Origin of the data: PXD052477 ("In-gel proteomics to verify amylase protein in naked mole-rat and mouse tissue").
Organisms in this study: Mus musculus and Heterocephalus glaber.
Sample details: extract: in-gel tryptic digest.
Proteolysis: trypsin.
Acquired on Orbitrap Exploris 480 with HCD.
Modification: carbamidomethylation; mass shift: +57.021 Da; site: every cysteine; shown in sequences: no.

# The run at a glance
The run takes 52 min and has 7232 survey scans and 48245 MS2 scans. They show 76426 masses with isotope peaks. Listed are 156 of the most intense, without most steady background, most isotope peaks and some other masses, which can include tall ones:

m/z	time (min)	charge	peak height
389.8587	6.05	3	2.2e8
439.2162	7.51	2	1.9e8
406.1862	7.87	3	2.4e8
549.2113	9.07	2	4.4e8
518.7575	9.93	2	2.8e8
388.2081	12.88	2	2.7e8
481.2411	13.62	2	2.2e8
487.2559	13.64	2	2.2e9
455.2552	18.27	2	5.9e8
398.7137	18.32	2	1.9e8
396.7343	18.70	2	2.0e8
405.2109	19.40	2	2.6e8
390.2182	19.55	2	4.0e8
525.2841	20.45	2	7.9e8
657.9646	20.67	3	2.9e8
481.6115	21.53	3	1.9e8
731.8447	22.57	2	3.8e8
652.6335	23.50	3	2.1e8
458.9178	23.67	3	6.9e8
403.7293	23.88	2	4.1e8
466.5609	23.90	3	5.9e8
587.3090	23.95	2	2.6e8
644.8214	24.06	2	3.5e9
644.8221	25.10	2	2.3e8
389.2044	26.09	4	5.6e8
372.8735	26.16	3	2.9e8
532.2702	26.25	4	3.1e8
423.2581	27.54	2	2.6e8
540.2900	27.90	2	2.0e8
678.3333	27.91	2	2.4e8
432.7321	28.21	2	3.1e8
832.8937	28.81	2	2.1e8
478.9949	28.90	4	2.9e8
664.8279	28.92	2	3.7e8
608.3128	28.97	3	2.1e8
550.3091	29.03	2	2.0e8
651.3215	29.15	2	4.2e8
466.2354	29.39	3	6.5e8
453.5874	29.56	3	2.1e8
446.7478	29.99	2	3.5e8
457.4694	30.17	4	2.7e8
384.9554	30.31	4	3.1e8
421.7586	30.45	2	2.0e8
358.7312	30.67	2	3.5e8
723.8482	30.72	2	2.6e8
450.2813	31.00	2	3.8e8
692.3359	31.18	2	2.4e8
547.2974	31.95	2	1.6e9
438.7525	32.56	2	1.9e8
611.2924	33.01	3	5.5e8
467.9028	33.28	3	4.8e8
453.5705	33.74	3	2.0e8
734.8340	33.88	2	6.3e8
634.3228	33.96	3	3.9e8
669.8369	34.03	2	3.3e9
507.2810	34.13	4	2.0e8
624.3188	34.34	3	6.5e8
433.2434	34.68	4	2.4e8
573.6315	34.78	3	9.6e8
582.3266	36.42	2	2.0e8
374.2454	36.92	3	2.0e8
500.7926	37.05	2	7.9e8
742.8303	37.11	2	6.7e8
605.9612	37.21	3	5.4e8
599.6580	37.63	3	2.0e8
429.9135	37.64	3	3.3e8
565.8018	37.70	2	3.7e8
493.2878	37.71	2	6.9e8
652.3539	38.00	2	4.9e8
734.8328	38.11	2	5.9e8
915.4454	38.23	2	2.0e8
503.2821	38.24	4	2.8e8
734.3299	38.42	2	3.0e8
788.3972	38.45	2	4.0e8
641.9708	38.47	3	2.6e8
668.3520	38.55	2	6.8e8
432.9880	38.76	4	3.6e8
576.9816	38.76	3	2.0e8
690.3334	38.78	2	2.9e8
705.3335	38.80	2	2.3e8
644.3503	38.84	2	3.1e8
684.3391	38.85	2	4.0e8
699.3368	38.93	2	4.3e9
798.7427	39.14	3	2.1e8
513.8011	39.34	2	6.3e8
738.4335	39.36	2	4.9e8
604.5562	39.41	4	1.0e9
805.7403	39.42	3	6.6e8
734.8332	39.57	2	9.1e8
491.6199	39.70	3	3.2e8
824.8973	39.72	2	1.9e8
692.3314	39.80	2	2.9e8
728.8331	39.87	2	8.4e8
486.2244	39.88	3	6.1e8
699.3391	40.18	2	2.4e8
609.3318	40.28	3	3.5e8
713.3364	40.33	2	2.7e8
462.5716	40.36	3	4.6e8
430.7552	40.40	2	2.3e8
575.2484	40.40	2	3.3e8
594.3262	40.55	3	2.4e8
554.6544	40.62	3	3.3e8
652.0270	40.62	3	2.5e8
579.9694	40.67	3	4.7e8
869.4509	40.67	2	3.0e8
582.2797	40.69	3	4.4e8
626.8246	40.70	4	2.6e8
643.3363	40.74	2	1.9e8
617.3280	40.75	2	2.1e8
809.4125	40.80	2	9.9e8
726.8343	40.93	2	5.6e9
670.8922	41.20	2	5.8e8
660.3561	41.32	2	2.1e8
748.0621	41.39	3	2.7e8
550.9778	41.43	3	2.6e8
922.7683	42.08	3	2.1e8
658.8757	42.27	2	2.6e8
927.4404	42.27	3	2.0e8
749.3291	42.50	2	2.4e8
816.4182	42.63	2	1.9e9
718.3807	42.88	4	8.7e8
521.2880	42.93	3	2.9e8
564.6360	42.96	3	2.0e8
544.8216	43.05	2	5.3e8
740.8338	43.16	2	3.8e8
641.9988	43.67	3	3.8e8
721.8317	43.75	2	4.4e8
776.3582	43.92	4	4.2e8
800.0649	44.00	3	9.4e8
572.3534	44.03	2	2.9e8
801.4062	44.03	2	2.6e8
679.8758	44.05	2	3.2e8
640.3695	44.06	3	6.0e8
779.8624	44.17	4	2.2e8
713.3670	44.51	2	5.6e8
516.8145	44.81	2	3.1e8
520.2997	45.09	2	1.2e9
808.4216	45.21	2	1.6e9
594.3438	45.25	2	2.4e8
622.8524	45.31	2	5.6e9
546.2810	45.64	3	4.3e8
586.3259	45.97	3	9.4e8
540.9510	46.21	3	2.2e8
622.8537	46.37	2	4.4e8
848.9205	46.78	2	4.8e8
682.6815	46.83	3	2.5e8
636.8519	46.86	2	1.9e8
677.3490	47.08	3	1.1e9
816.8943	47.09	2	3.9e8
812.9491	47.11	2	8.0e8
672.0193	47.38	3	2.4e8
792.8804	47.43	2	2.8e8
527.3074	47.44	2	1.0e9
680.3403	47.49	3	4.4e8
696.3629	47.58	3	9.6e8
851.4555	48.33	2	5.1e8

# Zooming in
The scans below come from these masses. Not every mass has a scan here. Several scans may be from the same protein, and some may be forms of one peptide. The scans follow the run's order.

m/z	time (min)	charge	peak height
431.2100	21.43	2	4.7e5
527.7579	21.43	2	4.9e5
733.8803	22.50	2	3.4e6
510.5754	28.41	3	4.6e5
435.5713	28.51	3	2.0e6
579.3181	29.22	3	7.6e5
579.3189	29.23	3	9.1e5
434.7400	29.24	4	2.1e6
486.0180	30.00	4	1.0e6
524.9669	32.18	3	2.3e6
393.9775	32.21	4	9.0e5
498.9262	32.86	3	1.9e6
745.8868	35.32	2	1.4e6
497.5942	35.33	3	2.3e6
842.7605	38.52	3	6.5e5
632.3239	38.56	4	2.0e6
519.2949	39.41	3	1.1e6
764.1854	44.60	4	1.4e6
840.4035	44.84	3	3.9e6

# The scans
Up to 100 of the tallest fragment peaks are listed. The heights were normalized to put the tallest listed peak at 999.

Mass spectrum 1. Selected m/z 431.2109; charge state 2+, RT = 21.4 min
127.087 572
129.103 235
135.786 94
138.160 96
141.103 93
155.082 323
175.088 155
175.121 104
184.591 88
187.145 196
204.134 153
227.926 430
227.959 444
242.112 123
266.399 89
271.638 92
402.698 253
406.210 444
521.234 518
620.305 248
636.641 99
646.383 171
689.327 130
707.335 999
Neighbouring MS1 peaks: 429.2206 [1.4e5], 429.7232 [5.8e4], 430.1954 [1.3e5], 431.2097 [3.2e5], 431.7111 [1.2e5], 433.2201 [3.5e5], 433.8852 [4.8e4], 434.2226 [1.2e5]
Fragment assignments: 204.134 is y2, 406.210 is y3, 521.234 is y4, 620.305 is y5, 707.335 is y6, 402.698 is y7++, 155.082 is b2, 242.112 is b3, 129.103 is y1-H2O, 689.327 is y6-H2O, 127.087 is a2
Best match: GPSVDW(ox)GK
Estimated confidence: 0.90
Not ruled out: none in contention

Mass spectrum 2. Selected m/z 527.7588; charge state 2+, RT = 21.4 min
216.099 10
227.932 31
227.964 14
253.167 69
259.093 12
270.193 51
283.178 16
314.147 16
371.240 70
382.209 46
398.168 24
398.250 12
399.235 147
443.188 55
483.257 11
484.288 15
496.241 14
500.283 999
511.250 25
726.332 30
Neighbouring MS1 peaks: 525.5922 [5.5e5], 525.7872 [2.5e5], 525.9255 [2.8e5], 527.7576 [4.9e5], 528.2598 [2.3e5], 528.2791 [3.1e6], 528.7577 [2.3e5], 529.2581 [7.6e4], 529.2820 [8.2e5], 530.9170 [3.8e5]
Fragment assignments: 496.241 is y4, 726.332 is y6, 216.099 is b3
Best match: GGTLTQ(deam)YEGK
Estimated confidence: 0.65
Not ruled out: none in contention

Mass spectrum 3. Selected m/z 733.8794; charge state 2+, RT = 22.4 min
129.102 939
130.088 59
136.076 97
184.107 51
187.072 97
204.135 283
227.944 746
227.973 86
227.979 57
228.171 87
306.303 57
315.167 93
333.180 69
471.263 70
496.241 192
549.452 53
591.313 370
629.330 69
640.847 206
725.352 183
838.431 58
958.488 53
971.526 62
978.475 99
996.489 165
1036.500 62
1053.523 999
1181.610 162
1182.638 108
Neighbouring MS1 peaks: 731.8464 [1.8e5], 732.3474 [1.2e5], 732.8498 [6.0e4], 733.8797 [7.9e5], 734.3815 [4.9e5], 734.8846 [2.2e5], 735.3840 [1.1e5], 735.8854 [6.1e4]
Fragment assignments: 204.135 is y2, 333.180 is y3, 496.241 is y4, 725.352 is y6, 838.431 is y7, 1053.523 is y10, 1181.610 is y11, 591.313 is y11++, 640.847 is y12++, 187.072 is b2, 471.263 is b5, 629.330 is b7, 315.167 is b7++, 971.526 is b10, 129.102 is y1-H2O, 130.088 is y1-NH3, 1036.500 is y10-NH3, 228.171 is int(VK), 136.076 is Y immonium
Best match: ADVKGGTLTQYEGK
Estimated confidence: 0.99
Not ruled out: none in contention

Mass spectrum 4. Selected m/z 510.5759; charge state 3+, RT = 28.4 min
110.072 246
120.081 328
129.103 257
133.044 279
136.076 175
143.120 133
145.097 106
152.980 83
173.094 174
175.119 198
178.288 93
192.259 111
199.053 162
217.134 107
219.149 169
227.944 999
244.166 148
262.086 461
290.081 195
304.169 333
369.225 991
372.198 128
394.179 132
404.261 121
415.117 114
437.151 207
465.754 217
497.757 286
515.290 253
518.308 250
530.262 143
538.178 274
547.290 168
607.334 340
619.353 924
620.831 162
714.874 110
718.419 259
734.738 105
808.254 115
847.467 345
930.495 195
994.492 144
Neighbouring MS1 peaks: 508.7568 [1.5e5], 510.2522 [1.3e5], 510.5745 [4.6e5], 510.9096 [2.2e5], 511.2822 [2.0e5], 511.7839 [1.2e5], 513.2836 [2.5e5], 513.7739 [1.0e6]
Fragment assignments: 175.119 is y1, 404.261 is y3, 518.308 is y4, 619.353 is y5, 718.419 is y6, 847.467 is y7, 994.492 is y8, 497.757 is y8++, 547.290 is y9++, 620.831 is y10++, 290.081 is b2, 437.151 is b3, 465.754 is y8-CH4SO++, 515.290 is y9-CH4SO++, 133.044 is a1, 262.086 is a2, 394.179 is int(FVM(ox)), 120.081 is F immonium
Best match: CEFVM(ox)EVTNKTR
Estimated confidence: 0.99
Not ruled out: none in contention

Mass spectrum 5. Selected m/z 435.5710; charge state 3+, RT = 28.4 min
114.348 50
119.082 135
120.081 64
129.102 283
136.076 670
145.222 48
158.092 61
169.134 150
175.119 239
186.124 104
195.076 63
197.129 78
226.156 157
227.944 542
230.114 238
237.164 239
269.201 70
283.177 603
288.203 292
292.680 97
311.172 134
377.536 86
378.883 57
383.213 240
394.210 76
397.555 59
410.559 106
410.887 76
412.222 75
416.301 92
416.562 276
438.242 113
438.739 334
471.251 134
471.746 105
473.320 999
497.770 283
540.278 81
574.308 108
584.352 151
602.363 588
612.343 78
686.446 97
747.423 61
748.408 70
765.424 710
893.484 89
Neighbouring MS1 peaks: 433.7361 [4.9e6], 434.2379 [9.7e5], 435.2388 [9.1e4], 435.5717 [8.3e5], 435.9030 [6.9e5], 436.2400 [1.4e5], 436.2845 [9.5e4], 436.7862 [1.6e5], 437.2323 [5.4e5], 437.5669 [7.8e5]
Fragment assignments: 175.119 is y1, 288.203 is y2, 416.301 is y3, 473.320 is y4, 237.164 is y4++, 602.363 is y5, 765.424 is y6, 383.213 is y6++, 893.484 is y7, 497.770 is y8++, 397.555 is y10+++, 416.562 is y11+++, 311.172 is b4, 412.222 is b5, 540.278 is b6, 158.092 is y1-NH3, 584.352 is y5-H2O, 292.680 is y5-H2O++, 747.423 is y6-H2O, 438.242 is y7-H2O++, 394.210 is b5-H2O, 283.177 is a4, 169.134 is int(T(-h2o)L-CO), 186.124 is int(GK), 197.129 is int(T(-h2o)L), 230.114 is int(TQ), 136.076 is Y immonium
Best match: GGT(-h2o)LTQYEGKLR
Estimated confidence: 0.80
Not ruled out: none in contention

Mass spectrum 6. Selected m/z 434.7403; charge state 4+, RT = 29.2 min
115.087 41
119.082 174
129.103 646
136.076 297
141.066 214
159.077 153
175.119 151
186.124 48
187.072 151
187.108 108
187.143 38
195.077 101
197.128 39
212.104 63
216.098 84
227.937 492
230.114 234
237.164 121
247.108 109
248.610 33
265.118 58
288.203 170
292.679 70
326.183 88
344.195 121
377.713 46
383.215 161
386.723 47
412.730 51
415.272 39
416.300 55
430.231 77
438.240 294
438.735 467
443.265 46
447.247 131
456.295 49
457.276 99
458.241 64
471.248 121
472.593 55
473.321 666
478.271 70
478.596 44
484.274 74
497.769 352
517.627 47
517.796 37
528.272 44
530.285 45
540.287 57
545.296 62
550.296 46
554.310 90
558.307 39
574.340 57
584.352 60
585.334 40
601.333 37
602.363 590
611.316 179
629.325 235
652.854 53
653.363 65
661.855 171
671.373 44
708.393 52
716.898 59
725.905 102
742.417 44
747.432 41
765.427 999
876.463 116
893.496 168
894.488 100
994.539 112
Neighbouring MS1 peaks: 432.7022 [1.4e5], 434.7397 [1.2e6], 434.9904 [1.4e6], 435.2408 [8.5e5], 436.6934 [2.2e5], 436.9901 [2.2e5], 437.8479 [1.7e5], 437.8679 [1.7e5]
Relative to scan 3, the neutral mass is about 269.19 Da heavier. Recurring here: scan 3's b2 and b7. Moved by the same mass, divided by the ion's charge: that scan's y2 to 473.321 (y4 here), y3 to 602.363 (y5 here), y4 to 765.427 (y6 here), y6 to 994.539 (y8 here), y11++ to 725.905 (y13++ here).
Fragment assignments: 175.119 is y1, 288.203 is y2, 416.300 is y3, 473.321 is y4, 237.164 is y4++, 602.363 is y5, 765.427 is y6, 383.215 is y6++, 893.496 is y7, 447.247 is y7++, 994.539 is y8, 497.769 is y8++, 554.310 is y9++, 661.855 is y12++, 725.905 is y13++, 484.274 is y13+++, 187.072 is b2, 528.272 is b6, 629.325 is b7, 742.417 is b8, 456.295 is y4-NH3, 584.352 is y5-H2O, 585.334 is y5-NH3, 292.679 is y5-H2O++, 876.463 is y7-NH3, 438.240 is y7-H2O++, 438.735 is y7-NH3++, 652.854 is y12-H2O++, 716.898 is y13-H2O++, 611.316 is b7-H2O, 159.077 is a2, 601.333 is a7, 430.231 is precursor-H2O++++, 186.124 is int(KG), 212.104 is int(TQ-H2O), 216.098 is int(GGT), 230.114 is int(TQ), 344.195 is int(KGGT), 136.076 is Y immonium
Best match: ADVKGGTLTQYEGKLR
Estimated confidence: 0.99
Not ruled out: none in contention

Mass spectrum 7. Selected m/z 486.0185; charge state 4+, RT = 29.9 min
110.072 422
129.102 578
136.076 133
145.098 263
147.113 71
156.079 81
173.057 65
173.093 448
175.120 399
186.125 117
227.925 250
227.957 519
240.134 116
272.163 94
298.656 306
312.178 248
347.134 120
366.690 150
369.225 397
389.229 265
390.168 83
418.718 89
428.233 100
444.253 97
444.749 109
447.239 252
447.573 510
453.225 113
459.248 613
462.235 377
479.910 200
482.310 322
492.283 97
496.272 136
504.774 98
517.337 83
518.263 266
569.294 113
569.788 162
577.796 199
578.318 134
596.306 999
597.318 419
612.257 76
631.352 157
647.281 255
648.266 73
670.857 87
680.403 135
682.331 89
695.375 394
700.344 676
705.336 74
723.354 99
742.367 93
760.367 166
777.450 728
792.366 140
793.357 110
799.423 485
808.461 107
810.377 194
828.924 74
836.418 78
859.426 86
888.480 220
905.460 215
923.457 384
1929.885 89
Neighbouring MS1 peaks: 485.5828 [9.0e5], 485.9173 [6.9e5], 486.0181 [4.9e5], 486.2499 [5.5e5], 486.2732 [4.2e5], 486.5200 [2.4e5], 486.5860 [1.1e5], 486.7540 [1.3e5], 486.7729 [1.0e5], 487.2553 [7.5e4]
Fragment assignments: 147.113 is y1, 517.337 is y4, 680.403 is y5, 777.450 is y6, 389.229 is y6++, 836.418 is b7, 418.718 is b7++, 923.457 is b8, 462.235 is b8++, 129.102 is y1-H2O, 888.480 is y7-NH3, 444.253 is y7-H2O++, 444.749 is y7-NH3++, 905.460 is b8-H2O, 453.225 is b8-H2O++, 136.076 is Y immonium
Best match: IQRPPEDSIQPYEKIK
Estimated confidence: 0.90
Not ruled out: none in contention

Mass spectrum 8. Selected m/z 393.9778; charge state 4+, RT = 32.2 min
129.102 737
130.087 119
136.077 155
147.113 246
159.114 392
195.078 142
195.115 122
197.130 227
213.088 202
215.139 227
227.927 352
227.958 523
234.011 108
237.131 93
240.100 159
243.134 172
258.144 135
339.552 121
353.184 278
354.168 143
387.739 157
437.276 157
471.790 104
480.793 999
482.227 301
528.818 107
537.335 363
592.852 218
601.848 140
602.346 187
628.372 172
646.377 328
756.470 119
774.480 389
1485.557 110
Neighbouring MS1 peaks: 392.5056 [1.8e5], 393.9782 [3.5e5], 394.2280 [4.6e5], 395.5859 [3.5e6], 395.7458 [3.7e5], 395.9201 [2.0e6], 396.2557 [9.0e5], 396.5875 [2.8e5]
Fragment assignments: 147.113 is y1, 646.377 is y5, 774.480 is y6, 387.739 is y6++, 437.276 is y7++, 480.793 is y8++, 537.335 is y9++, 601.848 is y10++, 129.102 is y1-H2O, 130.087 is y1-NH3, 258.144 is y2-H2O, 628.372 is y5-H2O, 756.470 is y6-H2O, 471.790 is y8-H2O++, 528.818 is y9-NH3++, 592.852 is y10-H2O++, 240.100 is b2-H2O, 353.184 is b3-H2O, 354.168 is b3-NH3, 482.227 is b4-H2O, 215.139 is int(EL-CO), 243.134 is int(EL), 602.346 is y10++ 13C
Best match: QELELSVKKELEK
Estimated confidence: 0.99
Not ruled out: none in contention

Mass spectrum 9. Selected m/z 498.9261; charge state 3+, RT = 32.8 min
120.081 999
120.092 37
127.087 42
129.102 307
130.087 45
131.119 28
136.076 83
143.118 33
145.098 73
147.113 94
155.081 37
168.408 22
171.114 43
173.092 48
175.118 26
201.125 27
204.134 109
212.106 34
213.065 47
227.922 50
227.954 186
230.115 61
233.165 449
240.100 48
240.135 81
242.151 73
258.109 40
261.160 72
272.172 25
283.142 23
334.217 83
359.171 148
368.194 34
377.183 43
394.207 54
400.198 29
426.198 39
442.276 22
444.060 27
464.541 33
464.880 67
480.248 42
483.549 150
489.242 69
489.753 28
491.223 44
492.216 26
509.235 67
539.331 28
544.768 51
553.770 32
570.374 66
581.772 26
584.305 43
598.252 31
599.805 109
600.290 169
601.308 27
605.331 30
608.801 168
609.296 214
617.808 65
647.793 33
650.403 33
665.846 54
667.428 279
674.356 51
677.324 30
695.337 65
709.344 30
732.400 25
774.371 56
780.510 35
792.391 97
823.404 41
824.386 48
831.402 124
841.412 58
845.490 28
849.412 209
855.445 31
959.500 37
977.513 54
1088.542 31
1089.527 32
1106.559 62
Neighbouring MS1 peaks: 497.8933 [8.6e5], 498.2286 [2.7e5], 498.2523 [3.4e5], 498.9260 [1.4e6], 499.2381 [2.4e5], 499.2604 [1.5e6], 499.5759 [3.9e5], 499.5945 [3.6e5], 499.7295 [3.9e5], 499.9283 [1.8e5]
Fragment assignments: 147.113 is y1, 204.134 is y2, 394.207 is y3, 509.235 is y4, 695.337 is y6, 792.391 is y7, 849.412 is y8, 977.513 is y9, 1106.559 is y10, 617.808 is y11++, 674.356 is y12++, 261.160 is b2, 129.102 is y1-H2O, 130.087 is y1-NH3, 377.183 is y3-NH3, 491.223 is y4-H2O, 677.324 is y6-H2O, 831.402 is y8-H2O, 959.500 is y9-H2O, 480.248 is y9-H2O++, 1088.542 is y10-H2O, 1089.527 is y10-NH3, 544.768 is y10-H2O++, 608.801 is y11-H2O++, 609.296 is y11-NH3++, 233.165 is a2, 127.087 is int(GP-CO), 155.081 is int(GP), 230.115 is int(QE-CO), 240.100 is int(QE-H2O), 242.151 is int(LQ), 258.109 is int(QE), 120.081 is F immonium
Best match: FLQEKGPSVDW(kyn)GK
Estimated confidence: 0.90
Not ruled out: none in contention

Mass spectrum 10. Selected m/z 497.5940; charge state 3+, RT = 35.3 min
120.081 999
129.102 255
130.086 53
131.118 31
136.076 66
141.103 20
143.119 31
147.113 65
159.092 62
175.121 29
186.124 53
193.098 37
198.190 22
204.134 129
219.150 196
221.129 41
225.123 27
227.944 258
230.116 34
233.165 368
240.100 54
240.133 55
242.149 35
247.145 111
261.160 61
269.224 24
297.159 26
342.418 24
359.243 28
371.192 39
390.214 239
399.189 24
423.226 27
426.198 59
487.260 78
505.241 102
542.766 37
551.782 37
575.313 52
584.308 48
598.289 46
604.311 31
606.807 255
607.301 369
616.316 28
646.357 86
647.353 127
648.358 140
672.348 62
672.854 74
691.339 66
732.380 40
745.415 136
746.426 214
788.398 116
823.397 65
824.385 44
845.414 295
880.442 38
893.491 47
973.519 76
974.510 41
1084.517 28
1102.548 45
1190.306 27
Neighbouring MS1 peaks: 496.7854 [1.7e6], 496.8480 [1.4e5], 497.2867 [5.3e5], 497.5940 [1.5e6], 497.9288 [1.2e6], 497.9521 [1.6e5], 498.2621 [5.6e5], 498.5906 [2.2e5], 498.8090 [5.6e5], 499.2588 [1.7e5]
Relative to scan 9, this peptide measures about 4.00 Da lighter. Shared peaks include that scan's b2, y1 and y2. Moved by the same mass: that scan's y3 to 390.214, y4 to 505.241, y6 to 691.339, y7 to 788.398, y8 to 845.414.
Fragment assignments: 147.113 is y1, 204.134 is y2, 390.214 is y3, 505.241 is y4, 604.311 is y5, 691.339 is y6, 788.398 is y7, 845.414 is y8, 973.519 is y9, 487.260 is y9++, 1102.548 is y10, 551.782 is y10++, 672.348 is y12++, 261.160 is b2, 646.357 is b5, 129.102 is y1-H2O, 130.086 is y1-NH3, 186.124 is y2-H2O, 606.807 is y11-H2O++, 607.301 is y11-NH3++, 542.766 is b10-NH3++, 233.165 is a2, 242.149 is int(LQ), 371.192 is int(LQE), 399.189 is int(PSVD), 120.081 is F immonium, 159.092 is W immonium, 672.854 is y12++ 13C
Best match: FLQEKGPSVDWGK
Estimated confidence: 0.99
Not ruled out: none in contention

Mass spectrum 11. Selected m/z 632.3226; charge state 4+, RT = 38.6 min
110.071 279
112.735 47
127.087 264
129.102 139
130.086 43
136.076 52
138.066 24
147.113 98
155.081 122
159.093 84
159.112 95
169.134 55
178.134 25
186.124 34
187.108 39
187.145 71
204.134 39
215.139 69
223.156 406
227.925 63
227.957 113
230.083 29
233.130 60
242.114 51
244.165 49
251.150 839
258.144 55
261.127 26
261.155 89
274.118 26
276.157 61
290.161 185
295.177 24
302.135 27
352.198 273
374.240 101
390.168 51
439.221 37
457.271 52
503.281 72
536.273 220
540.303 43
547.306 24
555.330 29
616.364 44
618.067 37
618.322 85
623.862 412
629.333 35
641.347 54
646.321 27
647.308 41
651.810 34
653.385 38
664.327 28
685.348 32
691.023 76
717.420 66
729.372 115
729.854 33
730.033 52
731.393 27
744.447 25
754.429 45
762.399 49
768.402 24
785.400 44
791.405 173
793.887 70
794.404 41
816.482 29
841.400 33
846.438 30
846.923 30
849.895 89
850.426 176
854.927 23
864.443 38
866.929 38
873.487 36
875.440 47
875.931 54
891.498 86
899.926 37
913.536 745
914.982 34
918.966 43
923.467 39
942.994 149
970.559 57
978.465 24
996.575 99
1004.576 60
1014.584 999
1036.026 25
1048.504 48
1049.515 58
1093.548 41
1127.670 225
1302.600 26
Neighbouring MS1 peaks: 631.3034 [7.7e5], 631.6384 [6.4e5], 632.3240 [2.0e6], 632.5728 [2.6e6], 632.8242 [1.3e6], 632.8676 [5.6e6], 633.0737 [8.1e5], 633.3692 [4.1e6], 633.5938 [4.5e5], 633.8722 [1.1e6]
Fragment assignments: 147.113 is y1, 276.157 is y2, 439.221 is y3, 536.273 is y4, 664.327 is y5, 864.443 is y7, 1302.600 is y11, 651.810 is y11++, 729.854 is y12++, 793.887 is y13++, 850.426 is y14++, 942.994 is y16++, 1036.026 is y17++, 691.023 is y17+++, 1093.548 is y18++, 729.372 is y18+++, 762.399 is y19+++, 791.405 is y20+++, 618.067 is y21++++, 155.081 is b2, 242.114 is b3, 875.440 is b16++, 129.102 is y1-H2O, 130.086 is y1-NH3, 258.144 is y2-H2O, 646.321 is y5-H2O, 647.308 is y5-NH3, 846.438 is y7-H2O, 923.467 is b9-NH3, 866.929 is b16-NH3++, 127.087 is a2, 302.135 is int(SVD), 390.168 is int(PYE), 136.076 is Y immonium, 159.093 is W immonium, 618.322 is y21++++ 13C
Best match: GPSVDWGKIQRPPEDSIQPYEK
Estimated confidence: 0.99
Not ruled out: none in contention
Probable second peptide in the scan: HLTPVTLELGGK, 2+, precursor 632.87. Ions: 204.134 is y2, 251.150 is b2, 261.155 is y3, 352.198 is b3, 374.240 is y4, 503.281 is y5, 616.364 is y6, 816.482 is y8, 891.498 is b8, 913.536 is y9, 1004.576 is b9, 1014.584 is y10, 1127.670 is y11

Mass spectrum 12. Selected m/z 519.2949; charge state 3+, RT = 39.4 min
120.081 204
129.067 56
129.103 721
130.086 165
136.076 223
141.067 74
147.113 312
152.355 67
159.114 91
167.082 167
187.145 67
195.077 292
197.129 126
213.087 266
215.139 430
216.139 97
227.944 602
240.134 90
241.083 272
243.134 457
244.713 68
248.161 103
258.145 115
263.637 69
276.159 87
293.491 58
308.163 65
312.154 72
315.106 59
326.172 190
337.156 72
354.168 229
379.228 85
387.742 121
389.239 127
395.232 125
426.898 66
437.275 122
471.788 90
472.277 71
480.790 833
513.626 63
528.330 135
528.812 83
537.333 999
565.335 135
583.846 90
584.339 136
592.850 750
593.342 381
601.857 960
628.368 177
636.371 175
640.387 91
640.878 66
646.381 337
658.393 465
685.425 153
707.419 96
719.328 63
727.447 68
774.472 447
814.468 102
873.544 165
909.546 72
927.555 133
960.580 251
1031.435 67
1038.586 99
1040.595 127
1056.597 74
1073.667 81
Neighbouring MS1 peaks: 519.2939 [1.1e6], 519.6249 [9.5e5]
Compared with scan 8, the neutral mass is about 17.02 Da lighter. Recurring here: scan 8's y1, y5, y6, y6++, y7++, y8++, y9++ and y10++.
Fragment assignments: 147.113 is y1, 276.159 is y2, 389.239 is y3, 646.381 is y5, 774.472 is y6, 387.742 is y6++, 873.544 is y7, 437.275 is y7++, 960.580 is y8, 480.790 is y8++, 1073.667 is y9, 537.333 is y9++, 601.857 is y10++, 658.393 is y11++, 241.083 is b2, 354.168 is b3, 1038.586 is b9, 129.103 is y1-H2O, 130.086 is y1-NH3, 258.145 is y2-H2O, 628.368 is y5-H2O, 379.228 is y6-NH3++, 471.788 is y8-H2O++, 472.277 is y8-NH3++, 528.330 is y9-H2O++, 592.850 is y10-H2O++, 593.342 is y10-NH3++, 213.087 is a2, 326.172 is a3, 215.139 is int(EL-CO), 243.134 is int(EL)
Best match: (pyro)-QELELSVKKELEK
Estimated confidence: 0.90
Not ruled out: none in contention

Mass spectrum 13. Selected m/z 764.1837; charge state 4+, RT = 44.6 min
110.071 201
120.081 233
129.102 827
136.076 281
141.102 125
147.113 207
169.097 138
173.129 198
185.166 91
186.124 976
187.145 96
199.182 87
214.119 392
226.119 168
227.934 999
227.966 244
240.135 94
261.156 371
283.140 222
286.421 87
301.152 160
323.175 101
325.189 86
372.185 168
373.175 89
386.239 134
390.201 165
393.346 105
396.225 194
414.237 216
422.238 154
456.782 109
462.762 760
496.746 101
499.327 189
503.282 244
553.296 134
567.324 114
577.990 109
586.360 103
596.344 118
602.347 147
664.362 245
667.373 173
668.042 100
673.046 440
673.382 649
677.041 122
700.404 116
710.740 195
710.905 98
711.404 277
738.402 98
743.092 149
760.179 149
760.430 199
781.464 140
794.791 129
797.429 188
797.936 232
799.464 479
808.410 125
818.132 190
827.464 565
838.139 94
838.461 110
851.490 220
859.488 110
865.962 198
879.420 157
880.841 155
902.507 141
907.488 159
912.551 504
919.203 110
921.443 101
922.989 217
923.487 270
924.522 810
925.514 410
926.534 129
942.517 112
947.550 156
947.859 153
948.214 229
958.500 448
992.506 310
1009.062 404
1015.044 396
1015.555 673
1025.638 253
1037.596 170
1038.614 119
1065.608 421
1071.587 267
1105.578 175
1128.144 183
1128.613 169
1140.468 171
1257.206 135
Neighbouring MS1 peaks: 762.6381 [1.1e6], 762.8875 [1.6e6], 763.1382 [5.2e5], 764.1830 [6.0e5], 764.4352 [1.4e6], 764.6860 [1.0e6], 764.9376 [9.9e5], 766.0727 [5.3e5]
Fragment assignments: 147.113 is y1, 261.156 is y2, 390.201 is y3, 503.282 is y4, 602.347 is y5, 673.382 is y6, 827.464 is y8, 924.522 is y9, 462.762 is y9++, 1037.596 is y10, 711.404 is y13++, 797.429 is y15++, 865.962 is y16++, 922.989 is y17++, 958.500 is y18++, 1015.044 is y19++, 677.041 is y19+++, 1071.587 is y20++, 1128.144 is y21++, 838.139 is y24+++, 880.841 is y25+++, 947.550 is y27+++, 710.905 is y27++++, 214.119 is b2, 301.152 is b3, 414.237 is b4, 700.404 is b7, 799.464 is b8, 912.551 is b9, 456.782 is b9++, 1025.638 is b10, 1009.062 is b19++, 673.046 is b19+++, 1065.608 is b20++, 710.740 is b20+++, 743.092 is b21+++, 818.132 is b24+++, 129.102 is y1-H2O, 372.185 is y3-H2O, 373.175 is y3-NH3, 907.488 is y9-NH3, 283.140 is b3-H2O, 396.225 is b4-H2O, 781.464 is b8-H2O, 186.124 is a2, 386.239 is a4, 226.119 is int(PGA), 325.189 is int(PGAV), 422.238 is int(PPGAV), 110.071 is H immonium, 797.936 is y15++ 13C, 923.487 is y17++ 13C
Best match: NVSLKGTVIIIANHGDRIDIPPGAVLENK
Estimated confidence: 0.99
Not ruled out: none in contention

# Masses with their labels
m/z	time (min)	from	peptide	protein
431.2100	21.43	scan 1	GPSVDW(ox)GK	Ugp2
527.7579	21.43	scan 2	GGTLTQ(deam)YEGK (uncertain)	Ugp2, if the peptide is right
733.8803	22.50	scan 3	ADVKGGTLTQYEGK	Ugp2
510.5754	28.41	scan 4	CEFVM(ox)EVTNKTR	Ugp2
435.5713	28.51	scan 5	GGT(-h2o)LTQYEGKLR (uncertain)	Ugp2, if the peptide is right
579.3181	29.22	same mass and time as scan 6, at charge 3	ADVKGGTLTQYEGKLR	Ugp2
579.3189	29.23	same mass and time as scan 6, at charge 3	ADVKGGTLTQYEGKLR	Ugp2
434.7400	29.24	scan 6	ADVKGGTLTQYEGKLR	Ugp2
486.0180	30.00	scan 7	IQRPPEDSIQPYEKIK	Ugp2
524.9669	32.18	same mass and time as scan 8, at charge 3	QELELSVKKELEK	Ugp2
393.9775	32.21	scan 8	QELELSVKKELEK	Ugp2
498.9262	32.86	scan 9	FLQEKGPSVDW(kyn)GK	Ugp2
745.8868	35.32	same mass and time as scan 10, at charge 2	FLQEKGPSVDWGK	Ugp2
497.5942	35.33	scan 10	FLQEKGPSVDWGK	Ugp2
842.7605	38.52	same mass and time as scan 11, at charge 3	GPSVDWGKIQRPPEDSIQPYEK	Ugp2
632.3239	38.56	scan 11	GPSVDWGKIQRPPEDSIQPYEK	Ugp2
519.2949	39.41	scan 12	(pyro)-QELELSVKKELEK	Ugp2
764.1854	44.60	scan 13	NVSLKGTVIIIANHGDRIDIPPGAVLENK	Ugp2
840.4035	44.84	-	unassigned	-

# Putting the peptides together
- Scans 1, 3, 4, 6, 7, 8, 9, 10, 11, 12 and 13: 9 peptides of UTP--glucose-1-phosphate uridylyltransferase (Ugp2, Q91ZJ5, Mus musculus). These scans cover residues 26-38, 65-93, 276-303 and 469-497 of its 508 residues. Scans 2 and 5 may belong here too.